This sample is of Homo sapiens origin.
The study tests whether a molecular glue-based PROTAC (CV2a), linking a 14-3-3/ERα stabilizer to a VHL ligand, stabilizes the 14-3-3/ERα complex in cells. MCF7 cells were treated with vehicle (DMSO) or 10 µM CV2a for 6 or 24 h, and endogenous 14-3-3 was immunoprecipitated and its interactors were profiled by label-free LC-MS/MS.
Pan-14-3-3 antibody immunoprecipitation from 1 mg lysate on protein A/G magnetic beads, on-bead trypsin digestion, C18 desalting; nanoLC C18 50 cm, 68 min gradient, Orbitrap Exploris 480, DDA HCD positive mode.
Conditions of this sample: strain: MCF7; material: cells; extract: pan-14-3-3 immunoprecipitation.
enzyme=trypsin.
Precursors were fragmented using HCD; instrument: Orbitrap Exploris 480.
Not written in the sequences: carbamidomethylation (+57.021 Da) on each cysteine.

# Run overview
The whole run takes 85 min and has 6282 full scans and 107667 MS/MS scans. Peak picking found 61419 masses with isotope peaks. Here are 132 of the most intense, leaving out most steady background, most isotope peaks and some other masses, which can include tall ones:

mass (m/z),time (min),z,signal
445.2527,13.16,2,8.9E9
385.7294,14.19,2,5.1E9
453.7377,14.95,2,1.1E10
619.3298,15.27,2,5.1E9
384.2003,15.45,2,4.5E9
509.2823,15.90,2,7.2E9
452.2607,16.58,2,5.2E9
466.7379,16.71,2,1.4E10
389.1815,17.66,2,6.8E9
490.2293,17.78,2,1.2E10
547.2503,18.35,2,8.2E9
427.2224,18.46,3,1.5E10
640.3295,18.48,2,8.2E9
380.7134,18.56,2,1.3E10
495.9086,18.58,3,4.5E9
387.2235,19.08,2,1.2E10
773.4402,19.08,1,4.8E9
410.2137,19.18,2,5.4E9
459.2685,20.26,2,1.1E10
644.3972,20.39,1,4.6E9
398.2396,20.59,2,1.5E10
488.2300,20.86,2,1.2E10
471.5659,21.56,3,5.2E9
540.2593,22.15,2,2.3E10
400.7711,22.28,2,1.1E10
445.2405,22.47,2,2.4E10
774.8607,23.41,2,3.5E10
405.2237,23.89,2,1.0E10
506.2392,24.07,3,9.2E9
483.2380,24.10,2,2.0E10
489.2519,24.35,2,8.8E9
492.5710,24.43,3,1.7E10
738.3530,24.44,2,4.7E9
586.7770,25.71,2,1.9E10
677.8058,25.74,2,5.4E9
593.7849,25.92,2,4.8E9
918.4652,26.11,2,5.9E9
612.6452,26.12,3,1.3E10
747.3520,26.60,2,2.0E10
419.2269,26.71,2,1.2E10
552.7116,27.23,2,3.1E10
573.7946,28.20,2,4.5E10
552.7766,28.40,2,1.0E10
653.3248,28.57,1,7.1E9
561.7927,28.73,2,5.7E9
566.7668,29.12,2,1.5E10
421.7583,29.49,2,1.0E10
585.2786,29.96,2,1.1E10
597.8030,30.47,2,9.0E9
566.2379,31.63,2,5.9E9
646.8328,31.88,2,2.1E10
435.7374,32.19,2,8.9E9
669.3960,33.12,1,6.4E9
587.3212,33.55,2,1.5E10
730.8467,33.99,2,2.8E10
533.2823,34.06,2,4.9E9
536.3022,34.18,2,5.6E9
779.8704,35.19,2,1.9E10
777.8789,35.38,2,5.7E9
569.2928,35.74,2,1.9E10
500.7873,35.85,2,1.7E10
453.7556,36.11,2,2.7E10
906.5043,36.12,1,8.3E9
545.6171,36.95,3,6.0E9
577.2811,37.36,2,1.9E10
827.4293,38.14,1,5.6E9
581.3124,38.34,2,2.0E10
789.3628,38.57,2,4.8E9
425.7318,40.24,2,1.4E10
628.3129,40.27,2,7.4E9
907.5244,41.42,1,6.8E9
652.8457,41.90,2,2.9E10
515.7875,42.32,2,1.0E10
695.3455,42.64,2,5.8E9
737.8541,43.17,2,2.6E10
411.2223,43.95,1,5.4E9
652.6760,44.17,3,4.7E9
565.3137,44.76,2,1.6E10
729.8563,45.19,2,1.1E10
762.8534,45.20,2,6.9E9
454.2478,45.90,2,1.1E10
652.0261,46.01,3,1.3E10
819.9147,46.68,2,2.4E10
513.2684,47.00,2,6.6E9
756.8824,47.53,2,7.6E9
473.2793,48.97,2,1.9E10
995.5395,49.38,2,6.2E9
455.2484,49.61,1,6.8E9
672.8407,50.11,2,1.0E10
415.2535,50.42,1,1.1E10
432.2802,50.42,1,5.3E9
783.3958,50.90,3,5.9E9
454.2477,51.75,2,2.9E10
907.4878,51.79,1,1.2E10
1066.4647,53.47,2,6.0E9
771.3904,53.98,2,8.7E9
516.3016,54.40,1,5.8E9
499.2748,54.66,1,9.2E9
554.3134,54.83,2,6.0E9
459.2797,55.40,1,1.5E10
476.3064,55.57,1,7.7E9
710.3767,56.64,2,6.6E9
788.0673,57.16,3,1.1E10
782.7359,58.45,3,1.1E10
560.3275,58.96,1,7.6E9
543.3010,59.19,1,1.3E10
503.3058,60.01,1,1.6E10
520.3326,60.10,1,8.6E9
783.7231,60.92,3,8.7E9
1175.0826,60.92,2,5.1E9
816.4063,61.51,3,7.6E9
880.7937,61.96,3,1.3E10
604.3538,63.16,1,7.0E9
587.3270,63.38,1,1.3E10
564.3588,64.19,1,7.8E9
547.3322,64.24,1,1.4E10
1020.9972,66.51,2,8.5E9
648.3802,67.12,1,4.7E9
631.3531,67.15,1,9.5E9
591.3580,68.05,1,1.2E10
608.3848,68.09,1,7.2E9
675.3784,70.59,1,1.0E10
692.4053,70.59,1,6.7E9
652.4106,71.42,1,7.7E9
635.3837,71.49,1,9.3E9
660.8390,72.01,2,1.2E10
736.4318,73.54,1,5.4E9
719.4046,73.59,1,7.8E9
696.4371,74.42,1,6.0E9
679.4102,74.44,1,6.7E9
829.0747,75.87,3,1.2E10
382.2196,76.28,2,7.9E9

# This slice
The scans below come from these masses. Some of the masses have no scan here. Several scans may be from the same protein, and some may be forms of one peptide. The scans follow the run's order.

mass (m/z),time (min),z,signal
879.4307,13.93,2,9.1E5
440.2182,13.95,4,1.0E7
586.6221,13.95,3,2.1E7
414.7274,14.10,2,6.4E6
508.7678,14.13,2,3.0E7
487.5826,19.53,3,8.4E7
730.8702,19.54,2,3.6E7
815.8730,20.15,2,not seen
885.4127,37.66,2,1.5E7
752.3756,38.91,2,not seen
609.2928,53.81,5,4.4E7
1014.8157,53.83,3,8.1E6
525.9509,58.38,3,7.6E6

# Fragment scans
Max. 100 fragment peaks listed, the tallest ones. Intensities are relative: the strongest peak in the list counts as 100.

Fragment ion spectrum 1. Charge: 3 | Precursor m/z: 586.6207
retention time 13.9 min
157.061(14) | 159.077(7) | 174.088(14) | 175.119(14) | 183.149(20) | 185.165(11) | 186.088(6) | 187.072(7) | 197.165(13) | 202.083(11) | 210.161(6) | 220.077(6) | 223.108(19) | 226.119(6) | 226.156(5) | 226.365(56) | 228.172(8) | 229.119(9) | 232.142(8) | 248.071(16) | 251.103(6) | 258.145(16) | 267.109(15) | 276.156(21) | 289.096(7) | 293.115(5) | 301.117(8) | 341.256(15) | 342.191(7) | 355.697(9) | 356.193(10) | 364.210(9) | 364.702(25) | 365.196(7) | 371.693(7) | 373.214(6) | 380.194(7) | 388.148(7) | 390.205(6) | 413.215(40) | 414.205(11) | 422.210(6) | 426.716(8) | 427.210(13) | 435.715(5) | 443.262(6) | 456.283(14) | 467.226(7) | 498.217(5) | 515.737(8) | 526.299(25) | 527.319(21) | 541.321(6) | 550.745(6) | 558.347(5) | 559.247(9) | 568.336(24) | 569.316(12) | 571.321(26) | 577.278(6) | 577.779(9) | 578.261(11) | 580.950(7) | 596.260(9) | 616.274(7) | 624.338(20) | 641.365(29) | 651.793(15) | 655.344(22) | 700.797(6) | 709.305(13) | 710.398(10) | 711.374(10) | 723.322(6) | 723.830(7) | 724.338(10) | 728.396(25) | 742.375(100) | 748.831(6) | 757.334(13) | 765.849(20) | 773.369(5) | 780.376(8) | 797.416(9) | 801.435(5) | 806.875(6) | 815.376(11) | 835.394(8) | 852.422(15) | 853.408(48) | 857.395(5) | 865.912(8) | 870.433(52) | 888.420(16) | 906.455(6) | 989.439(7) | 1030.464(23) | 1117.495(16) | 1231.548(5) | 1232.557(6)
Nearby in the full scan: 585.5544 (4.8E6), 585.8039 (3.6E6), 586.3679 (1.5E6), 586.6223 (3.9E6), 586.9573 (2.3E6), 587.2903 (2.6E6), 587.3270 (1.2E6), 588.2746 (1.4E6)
Putative peptide: KVLDANSCQSELHEK (very strong)
What each peak is: y2 = 276.16, y3 = 413.22, y4 = 526.30, y5 = 655.34, y6 = 742.38, y6^2 = 371.69, y7 = 870.43, y7^2 = 435.72, y8 = 1030.46, y8^2 = 515.74, y9 = 1117.50, y9^2 = 559.25, y10 = 1231.55, y10^2 = 616.27, y11^2 = 651.79, y12^2 = 709.31, y13^2 = 765.85, y14^2 = 815.38, b2 = 228.17, b3 = 341.26, b4 = 456.28, b5 = 527.32, b6 = 641.37, b7 = 728.40, b7^2 = 364.70, b8 = 888.42, b11 = 1232.56, y2-18 = 258.15, y7-18 = 852.42, y7-17 = 853.41, y7-18^2 = 426.72, y7-17^2 = 427.21, y9-17^2 = 550.75, y12-17^2 = 700.80, y13-17^2 = 757.33, y14-17^2 = 806.88, b2-18 = 210.16, b6-17 = 624.34, b7-17 = 711.37, b7-18^2 = 355.70, precursor-17^3 = 580.95, internal DA-28 = 159.08, internal NS-28 = 174.09, internal AN = 186.09, internal DA = 187.07, internal NS = 202.08, internal SC-28 = 220.08, internal LD = 229.12, internal SC = 248.07, internal HE = 267.11, internal CQ = 289.10, internal DAN = 301.12, internal ELH = 380.19, internal DANS = 388.15, internal SELH = 467.23

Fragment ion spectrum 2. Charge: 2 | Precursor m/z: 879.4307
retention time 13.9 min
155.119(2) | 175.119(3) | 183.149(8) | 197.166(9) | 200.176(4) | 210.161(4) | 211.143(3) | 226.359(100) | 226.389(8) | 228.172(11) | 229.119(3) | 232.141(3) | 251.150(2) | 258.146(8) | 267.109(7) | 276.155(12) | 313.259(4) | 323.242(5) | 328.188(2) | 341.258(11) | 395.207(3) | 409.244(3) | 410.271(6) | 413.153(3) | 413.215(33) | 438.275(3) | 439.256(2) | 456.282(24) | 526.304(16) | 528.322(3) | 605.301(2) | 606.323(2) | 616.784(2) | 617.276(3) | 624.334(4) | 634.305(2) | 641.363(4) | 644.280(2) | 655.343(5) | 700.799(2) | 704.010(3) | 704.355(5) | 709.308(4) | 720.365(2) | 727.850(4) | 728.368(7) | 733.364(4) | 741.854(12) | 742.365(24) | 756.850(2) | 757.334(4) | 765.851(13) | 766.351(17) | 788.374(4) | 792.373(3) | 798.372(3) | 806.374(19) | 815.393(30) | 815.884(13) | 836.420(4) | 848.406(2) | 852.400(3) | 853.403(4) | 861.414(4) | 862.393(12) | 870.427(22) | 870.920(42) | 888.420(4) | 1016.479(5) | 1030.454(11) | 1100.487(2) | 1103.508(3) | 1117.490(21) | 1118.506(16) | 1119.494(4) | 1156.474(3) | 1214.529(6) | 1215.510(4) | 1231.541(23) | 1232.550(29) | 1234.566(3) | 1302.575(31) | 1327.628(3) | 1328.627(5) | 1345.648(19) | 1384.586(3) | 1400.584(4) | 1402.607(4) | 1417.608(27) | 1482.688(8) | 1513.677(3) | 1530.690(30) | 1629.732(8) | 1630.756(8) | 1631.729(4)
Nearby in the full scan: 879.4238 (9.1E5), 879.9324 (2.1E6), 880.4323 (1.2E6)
The same neutral mass as scan 1, in a different charge state and at about the same time. Shared peaks include that scan's y6, y7, y8, y9, y10, y12^2, y13^2 and y14^2.
Putative peptide: KVLDANSCQSELHEK (very strong)
What each peak is: y2 = 276.16, y3 = 413.22, y4 = 526.30, y5 = 655.34, y6 = 742.37, y7 = 870.43, y8 = 1030.45, y9 = 1117.49, y10 = 1231.54, y11 = 1302.58, y12 = 1417.61, y12^2 = 709.31, y13 = 1530.69, y13^2 = 765.85, y14 = 1629.73, y14^2 = 815.39, b2 = 228.17, b3 = 341.26, b4 = 456.28, b6 = 641.36, b8 = 888.42, b9 = 1016.48, b10 = 1103.51, b11 = 1232.55, b11^2 = 616.78, b12 = 1345.65, b13 = 1482.69, b13^2 = 741.85, b14^2 = 806.37, y2-18 = 258.15, y3-18 = 395.21, y7-17 = 853.40, y9-17 = 1100.49, y12-17 = 1400.58, y12-17^2 = 700.80, y13-17 = 1513.68, y13-18^2 = 756.85, y13-17^2 = 757.33, b2-18 = 210.16, b2-17 = 211.14, b3-18 = 323.24, b4-18 = 438.28, b4-17 = 439.26, b6-17 = 624.33, b11-18 = 1214.53, b11-17 = 1215.51, b12-18 = 1327.63, b12-17 = 1328.63, a2 = 200.18, a3 = 313.26, precursor-17^2 = 870.92, internal LD = 229.12, internal LH = 251.15, internal HE = 267.11, internal VLD = 328.19, y13^2 isotope = 766.35

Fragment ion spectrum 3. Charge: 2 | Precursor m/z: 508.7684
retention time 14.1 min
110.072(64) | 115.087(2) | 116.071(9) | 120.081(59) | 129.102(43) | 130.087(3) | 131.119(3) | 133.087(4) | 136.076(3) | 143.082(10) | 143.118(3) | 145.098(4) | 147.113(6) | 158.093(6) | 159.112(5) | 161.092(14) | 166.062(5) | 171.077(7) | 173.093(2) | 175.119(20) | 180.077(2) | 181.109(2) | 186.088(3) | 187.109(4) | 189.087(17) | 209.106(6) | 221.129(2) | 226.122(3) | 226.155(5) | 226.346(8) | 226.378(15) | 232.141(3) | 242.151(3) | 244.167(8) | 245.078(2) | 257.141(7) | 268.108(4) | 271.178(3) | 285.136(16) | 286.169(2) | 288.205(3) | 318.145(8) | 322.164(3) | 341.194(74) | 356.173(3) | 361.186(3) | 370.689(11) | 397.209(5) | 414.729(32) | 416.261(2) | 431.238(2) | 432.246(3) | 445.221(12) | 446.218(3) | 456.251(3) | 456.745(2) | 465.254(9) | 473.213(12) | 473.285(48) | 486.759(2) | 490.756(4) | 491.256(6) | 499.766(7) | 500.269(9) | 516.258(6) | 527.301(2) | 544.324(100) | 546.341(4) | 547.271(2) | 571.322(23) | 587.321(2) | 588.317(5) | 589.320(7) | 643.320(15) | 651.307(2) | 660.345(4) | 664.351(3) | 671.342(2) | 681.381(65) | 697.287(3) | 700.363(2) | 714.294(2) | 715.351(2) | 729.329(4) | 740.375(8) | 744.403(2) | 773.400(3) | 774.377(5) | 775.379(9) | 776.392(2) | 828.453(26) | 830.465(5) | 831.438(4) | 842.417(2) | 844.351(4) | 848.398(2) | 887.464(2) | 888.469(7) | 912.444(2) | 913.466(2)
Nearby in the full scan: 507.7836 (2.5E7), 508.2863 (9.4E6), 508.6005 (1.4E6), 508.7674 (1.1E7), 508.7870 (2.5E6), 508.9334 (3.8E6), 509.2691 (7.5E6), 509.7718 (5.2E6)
Putative peptide: STFHAGQLR (very strong)
What each peak is: y1 = 175.12, y2 = 288.21, y3 = 416.26, y4 = 473.29, y5 = 544.32, y6 = 681.38, y6^2 = 341.19, y7 = 828.45, y7^2 = 414.73, y8^2 = 465.25, b2 = 189.09, b4 = 473.21, b7 = 729.33, b8 = 842.42, y1-17 = 158.09, y2-17 = 271.18, y4-17 = 456.25, y5-17 = 527.30, y6-17 = 664.35, y8-17^2 = 456.75, b2-18 = 171.08, b3-18 = 318.15, a2 = 161.09, a4 = 445.22, precursor-18^2 = 499.77, internal HA-28 = 181.11, internal GQ = 186.09, internal HA = 209.11, internal QL = 242.15, internal FH-28 = 257.14, internal FH = 285.14, internal FHA = 356.17, immonium H = 110.07, immonium F = 120.08, precursor-18^2 isotope = 500.27

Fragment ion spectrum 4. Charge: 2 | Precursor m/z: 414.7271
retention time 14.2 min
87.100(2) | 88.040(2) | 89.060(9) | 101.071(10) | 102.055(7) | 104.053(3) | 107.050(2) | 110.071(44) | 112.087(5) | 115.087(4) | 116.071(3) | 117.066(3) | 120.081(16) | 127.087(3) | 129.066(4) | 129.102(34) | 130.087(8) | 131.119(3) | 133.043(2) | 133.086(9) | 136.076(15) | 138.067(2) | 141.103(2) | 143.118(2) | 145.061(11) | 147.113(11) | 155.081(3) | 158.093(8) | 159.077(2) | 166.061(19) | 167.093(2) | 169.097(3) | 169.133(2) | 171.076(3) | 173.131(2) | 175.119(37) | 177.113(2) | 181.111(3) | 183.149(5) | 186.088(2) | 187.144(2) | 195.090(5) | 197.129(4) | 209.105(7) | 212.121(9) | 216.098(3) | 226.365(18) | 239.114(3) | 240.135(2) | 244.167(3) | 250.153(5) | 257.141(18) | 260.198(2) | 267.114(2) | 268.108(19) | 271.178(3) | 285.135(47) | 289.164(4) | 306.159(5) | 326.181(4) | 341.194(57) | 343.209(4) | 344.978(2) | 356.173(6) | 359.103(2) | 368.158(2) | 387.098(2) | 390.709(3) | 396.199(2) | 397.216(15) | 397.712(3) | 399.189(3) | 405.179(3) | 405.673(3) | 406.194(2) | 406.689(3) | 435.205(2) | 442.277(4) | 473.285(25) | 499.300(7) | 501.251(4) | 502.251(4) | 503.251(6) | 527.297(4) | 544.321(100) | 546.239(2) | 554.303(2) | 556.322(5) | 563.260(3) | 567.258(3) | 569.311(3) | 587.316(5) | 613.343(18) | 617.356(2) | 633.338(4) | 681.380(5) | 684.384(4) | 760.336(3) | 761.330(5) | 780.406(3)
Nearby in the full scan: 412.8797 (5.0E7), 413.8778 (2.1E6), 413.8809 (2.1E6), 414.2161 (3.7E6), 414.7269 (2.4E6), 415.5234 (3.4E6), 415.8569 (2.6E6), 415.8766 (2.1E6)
Against scan 3, this peptide measures about 188.08 Da lighter. The peaks in common include that scan's y1, y4, y5, y6 and y6^2. Moved by the same mass: scan 3's b4 to 285.14 (b2 here).
Putative peptide: FHAGQLR (strong)
What each peak is: y1 = 175.12, y4 = 473.29, y5 = 544.32, y6 = 681.38, y6^2 = 341.19, b2 = 285.14, b3 = 356.17, y1-17 = 158.09, y2-17 = 271.18, y5-17 = 527.30, a2 = 257.14, internal AG = 129.07, internal GQ = 186.09, internal HA = 209.11, immonium Q = 101.07, immonium H = 110.07, immonium R-17 = 112.09, immonium F = 120.08

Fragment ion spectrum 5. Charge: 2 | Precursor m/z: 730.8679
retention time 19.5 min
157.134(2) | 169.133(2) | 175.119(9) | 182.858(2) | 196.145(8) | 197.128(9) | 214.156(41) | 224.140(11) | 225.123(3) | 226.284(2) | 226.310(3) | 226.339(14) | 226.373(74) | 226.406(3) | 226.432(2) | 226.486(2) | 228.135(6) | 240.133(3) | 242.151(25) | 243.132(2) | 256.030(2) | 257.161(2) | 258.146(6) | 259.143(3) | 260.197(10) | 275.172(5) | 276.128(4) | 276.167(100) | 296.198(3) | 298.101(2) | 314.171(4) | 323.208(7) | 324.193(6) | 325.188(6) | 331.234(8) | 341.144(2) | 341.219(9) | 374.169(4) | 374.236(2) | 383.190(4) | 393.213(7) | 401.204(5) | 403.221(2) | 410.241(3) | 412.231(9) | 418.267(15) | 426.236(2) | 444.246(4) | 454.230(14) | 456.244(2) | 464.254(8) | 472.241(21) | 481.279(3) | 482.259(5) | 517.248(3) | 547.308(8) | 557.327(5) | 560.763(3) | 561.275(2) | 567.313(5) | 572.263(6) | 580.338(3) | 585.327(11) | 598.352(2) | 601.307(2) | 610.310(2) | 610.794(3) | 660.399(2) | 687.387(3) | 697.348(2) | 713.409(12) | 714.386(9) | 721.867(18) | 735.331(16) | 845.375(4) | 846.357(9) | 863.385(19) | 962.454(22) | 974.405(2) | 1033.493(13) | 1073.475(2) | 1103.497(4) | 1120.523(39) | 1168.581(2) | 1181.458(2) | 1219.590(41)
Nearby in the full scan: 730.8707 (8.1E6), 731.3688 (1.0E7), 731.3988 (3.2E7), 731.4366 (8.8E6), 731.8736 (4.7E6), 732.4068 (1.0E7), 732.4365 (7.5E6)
Putative peptide: QIVSAVQYCHQK (very strong)
What each peak is: y2 = 275.17, y3 = 412.23, y4 = 572.26, y5 = 735.33, y6 = 863.39, y7 = 962.45, y8 = 1033.49, y8^2 = 517.25, y9 = 1120.52, y9^2 = 560.76, y10 = 1219.59, b2 = 242.15, b3 = 341.22, b6 = 598.35, y2-18 = 257.16, y2-17 = 258.15, y6-17 = 846.36, y9-17 = 1103.50, b2-18 = 224.14, b2-17 = 225.12, b3-18 = 323.21, b3-17 = 324.19, b4-18 = 410.24, b5-18 = 481.28, b5-17 = 482.26, a2 = 214.16, precursor-18^2 = 721.87, internal VQ = 228.14

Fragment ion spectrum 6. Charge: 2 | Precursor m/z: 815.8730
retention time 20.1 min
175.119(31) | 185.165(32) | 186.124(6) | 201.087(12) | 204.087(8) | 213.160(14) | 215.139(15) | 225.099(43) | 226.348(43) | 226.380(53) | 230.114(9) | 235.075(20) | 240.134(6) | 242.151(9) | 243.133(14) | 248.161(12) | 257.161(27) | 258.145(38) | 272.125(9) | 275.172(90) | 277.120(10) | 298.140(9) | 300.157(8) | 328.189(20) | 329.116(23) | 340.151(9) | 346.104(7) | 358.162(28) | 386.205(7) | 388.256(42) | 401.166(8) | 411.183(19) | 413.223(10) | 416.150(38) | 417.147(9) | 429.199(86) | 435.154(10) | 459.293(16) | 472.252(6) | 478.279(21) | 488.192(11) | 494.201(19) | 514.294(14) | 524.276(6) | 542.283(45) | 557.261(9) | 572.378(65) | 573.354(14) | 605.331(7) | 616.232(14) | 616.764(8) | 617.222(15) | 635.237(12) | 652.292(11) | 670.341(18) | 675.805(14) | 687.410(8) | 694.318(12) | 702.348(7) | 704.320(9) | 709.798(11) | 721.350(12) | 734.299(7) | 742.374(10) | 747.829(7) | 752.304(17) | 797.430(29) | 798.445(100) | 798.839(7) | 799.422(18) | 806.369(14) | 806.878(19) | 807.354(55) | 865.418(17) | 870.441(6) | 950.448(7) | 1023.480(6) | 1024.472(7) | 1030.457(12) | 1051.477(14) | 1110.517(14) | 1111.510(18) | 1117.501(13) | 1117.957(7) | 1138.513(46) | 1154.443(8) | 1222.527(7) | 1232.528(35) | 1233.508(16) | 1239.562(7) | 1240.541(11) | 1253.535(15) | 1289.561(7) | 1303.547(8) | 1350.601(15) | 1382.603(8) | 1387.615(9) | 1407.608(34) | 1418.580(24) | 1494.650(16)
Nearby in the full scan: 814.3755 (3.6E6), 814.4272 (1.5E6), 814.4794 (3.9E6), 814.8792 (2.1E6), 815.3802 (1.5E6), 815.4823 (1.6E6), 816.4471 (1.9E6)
Against scan 1, the neutral mass is about 127.11 Da lighter. Shared peaks include that scan's y6, y7, y8 and y9.
Putative peptide: VLDAN[Deamidated]SCQSELHEK (strong)
What each peak is: y6 = 742.37, y7 = 870.44, y8 = 1030.46, y9 = 1117.50, y10 = 1232.53, y10^2 = 616.76, y11 = 1303.55, y11^2 = 652.29, y12 = 1418.58, y12^2 = 709.80, b2 = 213.16, b3 = 328.19, y2-18 = 258.15, b13-17^2 = 734.30, a2 = 185.17, precursor-18^2 = 806.88, precursor-17^2 = 807.35

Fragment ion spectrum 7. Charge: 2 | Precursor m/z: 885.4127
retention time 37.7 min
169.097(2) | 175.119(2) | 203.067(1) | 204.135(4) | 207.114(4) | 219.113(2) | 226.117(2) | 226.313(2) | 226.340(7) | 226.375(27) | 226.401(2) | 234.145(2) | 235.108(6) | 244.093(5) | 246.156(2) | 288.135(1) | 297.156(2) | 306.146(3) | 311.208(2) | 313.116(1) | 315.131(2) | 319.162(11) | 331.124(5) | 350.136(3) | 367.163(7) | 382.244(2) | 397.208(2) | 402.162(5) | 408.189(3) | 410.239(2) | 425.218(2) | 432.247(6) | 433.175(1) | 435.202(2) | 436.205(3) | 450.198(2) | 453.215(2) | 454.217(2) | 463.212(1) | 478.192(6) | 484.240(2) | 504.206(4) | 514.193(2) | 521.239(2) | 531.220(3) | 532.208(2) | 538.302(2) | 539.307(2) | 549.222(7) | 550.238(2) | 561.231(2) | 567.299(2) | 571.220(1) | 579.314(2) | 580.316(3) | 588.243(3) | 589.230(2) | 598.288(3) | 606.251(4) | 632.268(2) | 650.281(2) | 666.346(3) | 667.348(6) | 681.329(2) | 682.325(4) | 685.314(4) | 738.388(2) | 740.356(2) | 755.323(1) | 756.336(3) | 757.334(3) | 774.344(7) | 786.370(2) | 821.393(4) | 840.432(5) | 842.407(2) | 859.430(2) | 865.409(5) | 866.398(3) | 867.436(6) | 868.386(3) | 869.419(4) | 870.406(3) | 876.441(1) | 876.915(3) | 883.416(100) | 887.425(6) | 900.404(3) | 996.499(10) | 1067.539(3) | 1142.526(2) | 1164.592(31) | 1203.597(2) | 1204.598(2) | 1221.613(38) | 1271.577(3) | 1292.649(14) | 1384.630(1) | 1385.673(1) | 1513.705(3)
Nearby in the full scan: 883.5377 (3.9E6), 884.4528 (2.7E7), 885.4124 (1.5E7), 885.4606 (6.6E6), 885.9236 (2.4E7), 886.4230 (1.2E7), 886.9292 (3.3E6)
Putative peptide: FSDQAGPAIPTSNSYSK (strong)
What each peak is: y2 = 234.15, y3 = 397.21, y4 = 484.24, y5 = 598.29, y6 = 685.31, y7 = 786.37, y8 = 883.42, y9 = 996.50, y10 = 1067.54, y11 = 1164.59, y12 = 1221.61, y13 = 1292.65, b2 = 235.11, b3 = 350.14, b4 = 478.19, b6 = 606.25, b8 = 774.34, b9 = 887.43, y8-18 = 865.41, y8-17 = 866.40, y12-18 = 1203.60, y12-17 = 1204.60, b5-18 = 531.22, b5-17 = 532.21, b6-18 = 588.24, b6-17 = 589.23, b8-18 = 756.34, b9-18 = 869.42, b9-17 = 870.41, a2 = 207.11, a4 = 450.20, a9 = 859.43, precursor-17^2 = 876.92, internal PA = 169.10, internal SD = 203.07, internal AGP = 226.12, internal DQ = 244.09, internal AGPA = 297.16, internal SDQ-18 = 313.12, internal DQA = 315.13, internal SDQ = 331.12, internal SDQA = 402.16, internal PTSNSY = 650.28
Another precursor seems to contribute: KQELEEICHDLEAR (2+, m/z 885.42): y1 = 175.12, y2 = 246.16, y7 = 900.40, y9 = 1142.53, y10 = 1271.58, y12 = 1513.71

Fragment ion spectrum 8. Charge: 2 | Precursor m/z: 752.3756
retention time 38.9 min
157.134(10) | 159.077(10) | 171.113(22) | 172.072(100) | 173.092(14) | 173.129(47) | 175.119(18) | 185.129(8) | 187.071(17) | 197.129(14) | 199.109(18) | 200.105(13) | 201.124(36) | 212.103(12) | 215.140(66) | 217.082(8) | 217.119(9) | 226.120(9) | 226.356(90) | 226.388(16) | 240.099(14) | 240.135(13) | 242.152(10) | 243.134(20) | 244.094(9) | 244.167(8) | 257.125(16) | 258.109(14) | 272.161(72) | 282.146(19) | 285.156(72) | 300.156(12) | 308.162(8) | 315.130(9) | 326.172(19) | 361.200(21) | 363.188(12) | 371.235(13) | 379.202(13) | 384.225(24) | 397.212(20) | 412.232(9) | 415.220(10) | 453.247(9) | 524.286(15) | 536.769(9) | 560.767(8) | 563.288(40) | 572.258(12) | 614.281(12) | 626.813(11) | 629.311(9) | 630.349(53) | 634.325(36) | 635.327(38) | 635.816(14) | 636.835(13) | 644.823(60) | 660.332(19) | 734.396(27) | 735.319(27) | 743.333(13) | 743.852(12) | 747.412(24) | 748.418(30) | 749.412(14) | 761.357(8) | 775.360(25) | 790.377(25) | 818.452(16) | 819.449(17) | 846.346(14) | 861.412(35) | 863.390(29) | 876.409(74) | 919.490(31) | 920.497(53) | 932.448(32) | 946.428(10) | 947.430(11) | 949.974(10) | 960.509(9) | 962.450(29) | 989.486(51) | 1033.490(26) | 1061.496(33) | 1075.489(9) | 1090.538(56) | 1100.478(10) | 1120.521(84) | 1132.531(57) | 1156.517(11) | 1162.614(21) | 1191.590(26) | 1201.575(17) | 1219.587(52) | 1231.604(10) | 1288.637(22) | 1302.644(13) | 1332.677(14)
Against scan 5, the neutral mass is about 43.02 Da heavier. Recurring here: scan 5's y4, y5, y6, y7, y8, y9, y9^2 and y10. Shifted by that mass: that scan's b3 to 384.23.
Putative peptide: [Carbamyl]-QIVSAVQYCHQK (strong)
What each peak is: y3 = 412.23, y4 = 572.26, y5 = 735.32, y6 = 863.39, y7 = 962.45, y8 = 1033.49, y9 = 1120.52, y9^2 = 560.77, y10 = 1219.59, y11 = 1332.68, b1 = 172.07, b2 = 285.16, b3 = 384.23, y6-17 = 846.35, y10-18 = 1201.58, b4-18 = 453.25, b5-18 = 524.29, b9-17 = 1075.49, precursor-17^2 = 743.85

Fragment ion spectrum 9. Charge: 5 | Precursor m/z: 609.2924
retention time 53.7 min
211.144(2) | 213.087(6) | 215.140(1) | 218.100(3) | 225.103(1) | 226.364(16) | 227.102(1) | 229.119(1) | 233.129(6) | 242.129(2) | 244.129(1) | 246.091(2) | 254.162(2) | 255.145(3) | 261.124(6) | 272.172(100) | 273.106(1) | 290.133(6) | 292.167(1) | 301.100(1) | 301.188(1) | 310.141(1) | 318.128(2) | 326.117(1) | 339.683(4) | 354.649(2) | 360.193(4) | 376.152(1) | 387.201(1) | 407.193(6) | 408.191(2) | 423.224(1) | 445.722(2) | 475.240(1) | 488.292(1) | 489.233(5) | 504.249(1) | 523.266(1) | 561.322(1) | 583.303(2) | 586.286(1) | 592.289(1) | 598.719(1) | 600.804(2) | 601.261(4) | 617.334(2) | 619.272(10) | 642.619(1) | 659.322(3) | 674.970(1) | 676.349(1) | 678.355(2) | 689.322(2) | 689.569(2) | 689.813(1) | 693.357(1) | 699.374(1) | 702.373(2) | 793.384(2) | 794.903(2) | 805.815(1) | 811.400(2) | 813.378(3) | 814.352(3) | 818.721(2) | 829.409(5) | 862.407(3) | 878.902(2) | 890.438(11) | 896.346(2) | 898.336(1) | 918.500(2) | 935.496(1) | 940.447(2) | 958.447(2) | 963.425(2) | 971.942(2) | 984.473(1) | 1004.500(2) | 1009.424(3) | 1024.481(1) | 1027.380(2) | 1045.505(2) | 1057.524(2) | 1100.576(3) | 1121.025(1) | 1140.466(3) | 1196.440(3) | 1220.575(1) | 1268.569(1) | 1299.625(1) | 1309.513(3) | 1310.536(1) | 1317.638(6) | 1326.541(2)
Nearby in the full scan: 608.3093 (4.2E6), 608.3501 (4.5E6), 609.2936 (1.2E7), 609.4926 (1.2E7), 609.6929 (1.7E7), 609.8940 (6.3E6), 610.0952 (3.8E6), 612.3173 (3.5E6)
Putative peptide: WMNVGHEDDELKPYVEPLPDYKDPR (strong)
What each peak is: y2 = 272.17, y3 = 387.20, y5 = 678.36, y5^2 = 339.68, y6 = 793.38, y7 = 890.44, y7^2 = 445.72, y9 = 1100.58, y13^2 = 794.90, b2 = 318.13, b11 = 1326.54, b16^2 = 971.94, y2-18 = 254.16, y2-17 = 255.15, b6-17^2 = 354.65, b10-17 = 1196.44, b10-17^2 = 598.72, b11-17 = 1309.51, b16-17^2 = 963.43, a2 = 290.13, internal PL = 211.14, internal PD = 213.09, internal EP = 227.10, internal VE = 229.12, internal PY-28 = 233.13, internal KD = 244.13, internal MN = 246.09, internal PY = 261.12, internal YK = 292.17, internal PYV = 360.19, internal PDY = 376.15, internal DYK = 407.19, internal PLPD = 423.22, internal PYVE = 489.23, internal PDYK = 504.25, internal PYVEP = 586.29, internal PDYKD = 619.27, internal PYVEPL = 699.37

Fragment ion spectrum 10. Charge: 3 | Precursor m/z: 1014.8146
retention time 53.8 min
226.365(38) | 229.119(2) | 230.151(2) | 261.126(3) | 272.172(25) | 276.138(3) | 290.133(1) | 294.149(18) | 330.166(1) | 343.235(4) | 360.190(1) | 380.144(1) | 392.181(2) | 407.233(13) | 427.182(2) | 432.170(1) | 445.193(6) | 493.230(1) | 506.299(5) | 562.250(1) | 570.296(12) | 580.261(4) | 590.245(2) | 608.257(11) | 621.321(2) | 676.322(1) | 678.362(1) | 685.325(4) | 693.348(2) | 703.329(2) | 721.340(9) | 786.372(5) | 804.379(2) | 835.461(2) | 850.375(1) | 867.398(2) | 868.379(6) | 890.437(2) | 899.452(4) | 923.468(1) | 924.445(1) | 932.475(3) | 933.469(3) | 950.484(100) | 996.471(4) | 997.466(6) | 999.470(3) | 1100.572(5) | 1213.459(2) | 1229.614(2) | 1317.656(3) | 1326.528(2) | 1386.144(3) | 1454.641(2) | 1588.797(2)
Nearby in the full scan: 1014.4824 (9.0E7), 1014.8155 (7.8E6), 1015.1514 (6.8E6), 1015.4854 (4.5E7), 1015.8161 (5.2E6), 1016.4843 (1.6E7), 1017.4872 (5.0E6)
The same neutral mass as scan 9, at another charge and at about the same time. Shared peaks include scan 9's b11, y2, y5, y7 and y9.
Putative peptide: WMNVGHEDDELKPYVEPLPDYKDPR (strong)
What each peak is: y2 = 272.17, y5 = 678.36, y7 = 890.44, y9 = 1100.57, y10 = 1229.61, y13 = 1588.80, b3 = 432.17, b10 = 1213.46, b11 = 1326.53, b12 = 1454.64, b23^2 = 1386.14, a2 = 290.13

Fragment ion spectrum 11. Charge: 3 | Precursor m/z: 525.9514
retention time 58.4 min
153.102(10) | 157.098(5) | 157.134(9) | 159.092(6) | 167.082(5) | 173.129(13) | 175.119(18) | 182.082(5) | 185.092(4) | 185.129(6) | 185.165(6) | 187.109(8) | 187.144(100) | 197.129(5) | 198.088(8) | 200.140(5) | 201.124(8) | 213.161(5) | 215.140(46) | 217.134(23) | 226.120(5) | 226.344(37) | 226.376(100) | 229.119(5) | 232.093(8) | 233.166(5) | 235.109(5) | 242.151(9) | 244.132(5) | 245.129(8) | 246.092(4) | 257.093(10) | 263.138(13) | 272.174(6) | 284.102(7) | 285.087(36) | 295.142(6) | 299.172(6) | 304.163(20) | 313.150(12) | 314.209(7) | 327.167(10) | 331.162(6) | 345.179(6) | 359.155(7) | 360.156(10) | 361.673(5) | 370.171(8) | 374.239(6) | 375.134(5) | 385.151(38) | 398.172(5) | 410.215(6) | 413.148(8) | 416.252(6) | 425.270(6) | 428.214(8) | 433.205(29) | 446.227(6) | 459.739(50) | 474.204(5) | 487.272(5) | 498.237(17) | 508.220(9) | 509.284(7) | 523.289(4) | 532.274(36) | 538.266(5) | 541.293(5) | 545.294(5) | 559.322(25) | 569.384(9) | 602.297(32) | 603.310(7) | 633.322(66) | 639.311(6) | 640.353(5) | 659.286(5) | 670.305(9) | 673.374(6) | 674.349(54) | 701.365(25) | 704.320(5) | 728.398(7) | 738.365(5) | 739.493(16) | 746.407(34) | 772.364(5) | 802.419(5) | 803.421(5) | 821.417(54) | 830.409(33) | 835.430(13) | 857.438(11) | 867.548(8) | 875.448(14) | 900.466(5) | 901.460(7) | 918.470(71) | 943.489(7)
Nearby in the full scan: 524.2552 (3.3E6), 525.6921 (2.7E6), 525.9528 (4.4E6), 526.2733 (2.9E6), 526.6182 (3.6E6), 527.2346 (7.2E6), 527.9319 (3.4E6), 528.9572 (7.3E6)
Putative peptide: TLVSGSLPFDGQNLK (very strong)
What each peak is: y3 = 374.24, y5 = 559.32, y6 = 674.35, y7 = 821.42, y8 = 918.47, y8^2 = 459.74, b2 = 215.14, b3 = 314.21, b6 = 545.29, y8-18 = 900.47, b2-18 = 197.13, a2 = 187.14, internal VSG-18 = 226.12, internal SGS = 232.09, internal VSG = 244.13, internal VSGS = 331.16, internal SGSL = 345.18, internal PFD = 360.16

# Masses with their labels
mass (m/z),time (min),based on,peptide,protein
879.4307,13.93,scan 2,KVLDANSCQSELHEK,MARK2
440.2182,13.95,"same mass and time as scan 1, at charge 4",KVLDANSCQSELHEK,MARK2
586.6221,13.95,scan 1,KVLDANSCQSELHEK,MARK2
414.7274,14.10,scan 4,FHAGQLR,MARK2
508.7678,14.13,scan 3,STFHAGQLR,MARK2
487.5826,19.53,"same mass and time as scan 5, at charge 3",QIVSAVQYCHQK,MARK2 (or a close relative)
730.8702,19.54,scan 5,QIVSAVQYCHQK,MARK2 (or a close relative)
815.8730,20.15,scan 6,VLDAN[Deamidated]SCQSELHEK,MARK2
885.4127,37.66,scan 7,FSDQAGPAIPTSNSYSK,a variant or close relative of MARK2
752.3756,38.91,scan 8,[Carbamyl]-QIVSAVQYCHQK,MARK2 (or a close relative)
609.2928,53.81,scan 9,WMNVGHEDDELKPYVEPLPDYKDPR,MARK2
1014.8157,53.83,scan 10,WMNVGHEDDELKPYVEPLPDYKDPR,MARK2
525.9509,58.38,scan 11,TLVSGSLPFDGQNLK,MARK2 (or a close relative)

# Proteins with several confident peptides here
- Scans 1, 2, 3, 4, 5, 6, 7, 8, 9, 10 and 11: 8 peptides of Serine/threonine-protein kinase MARK2 (MARK2, Q7KZI7) or of its close relatives.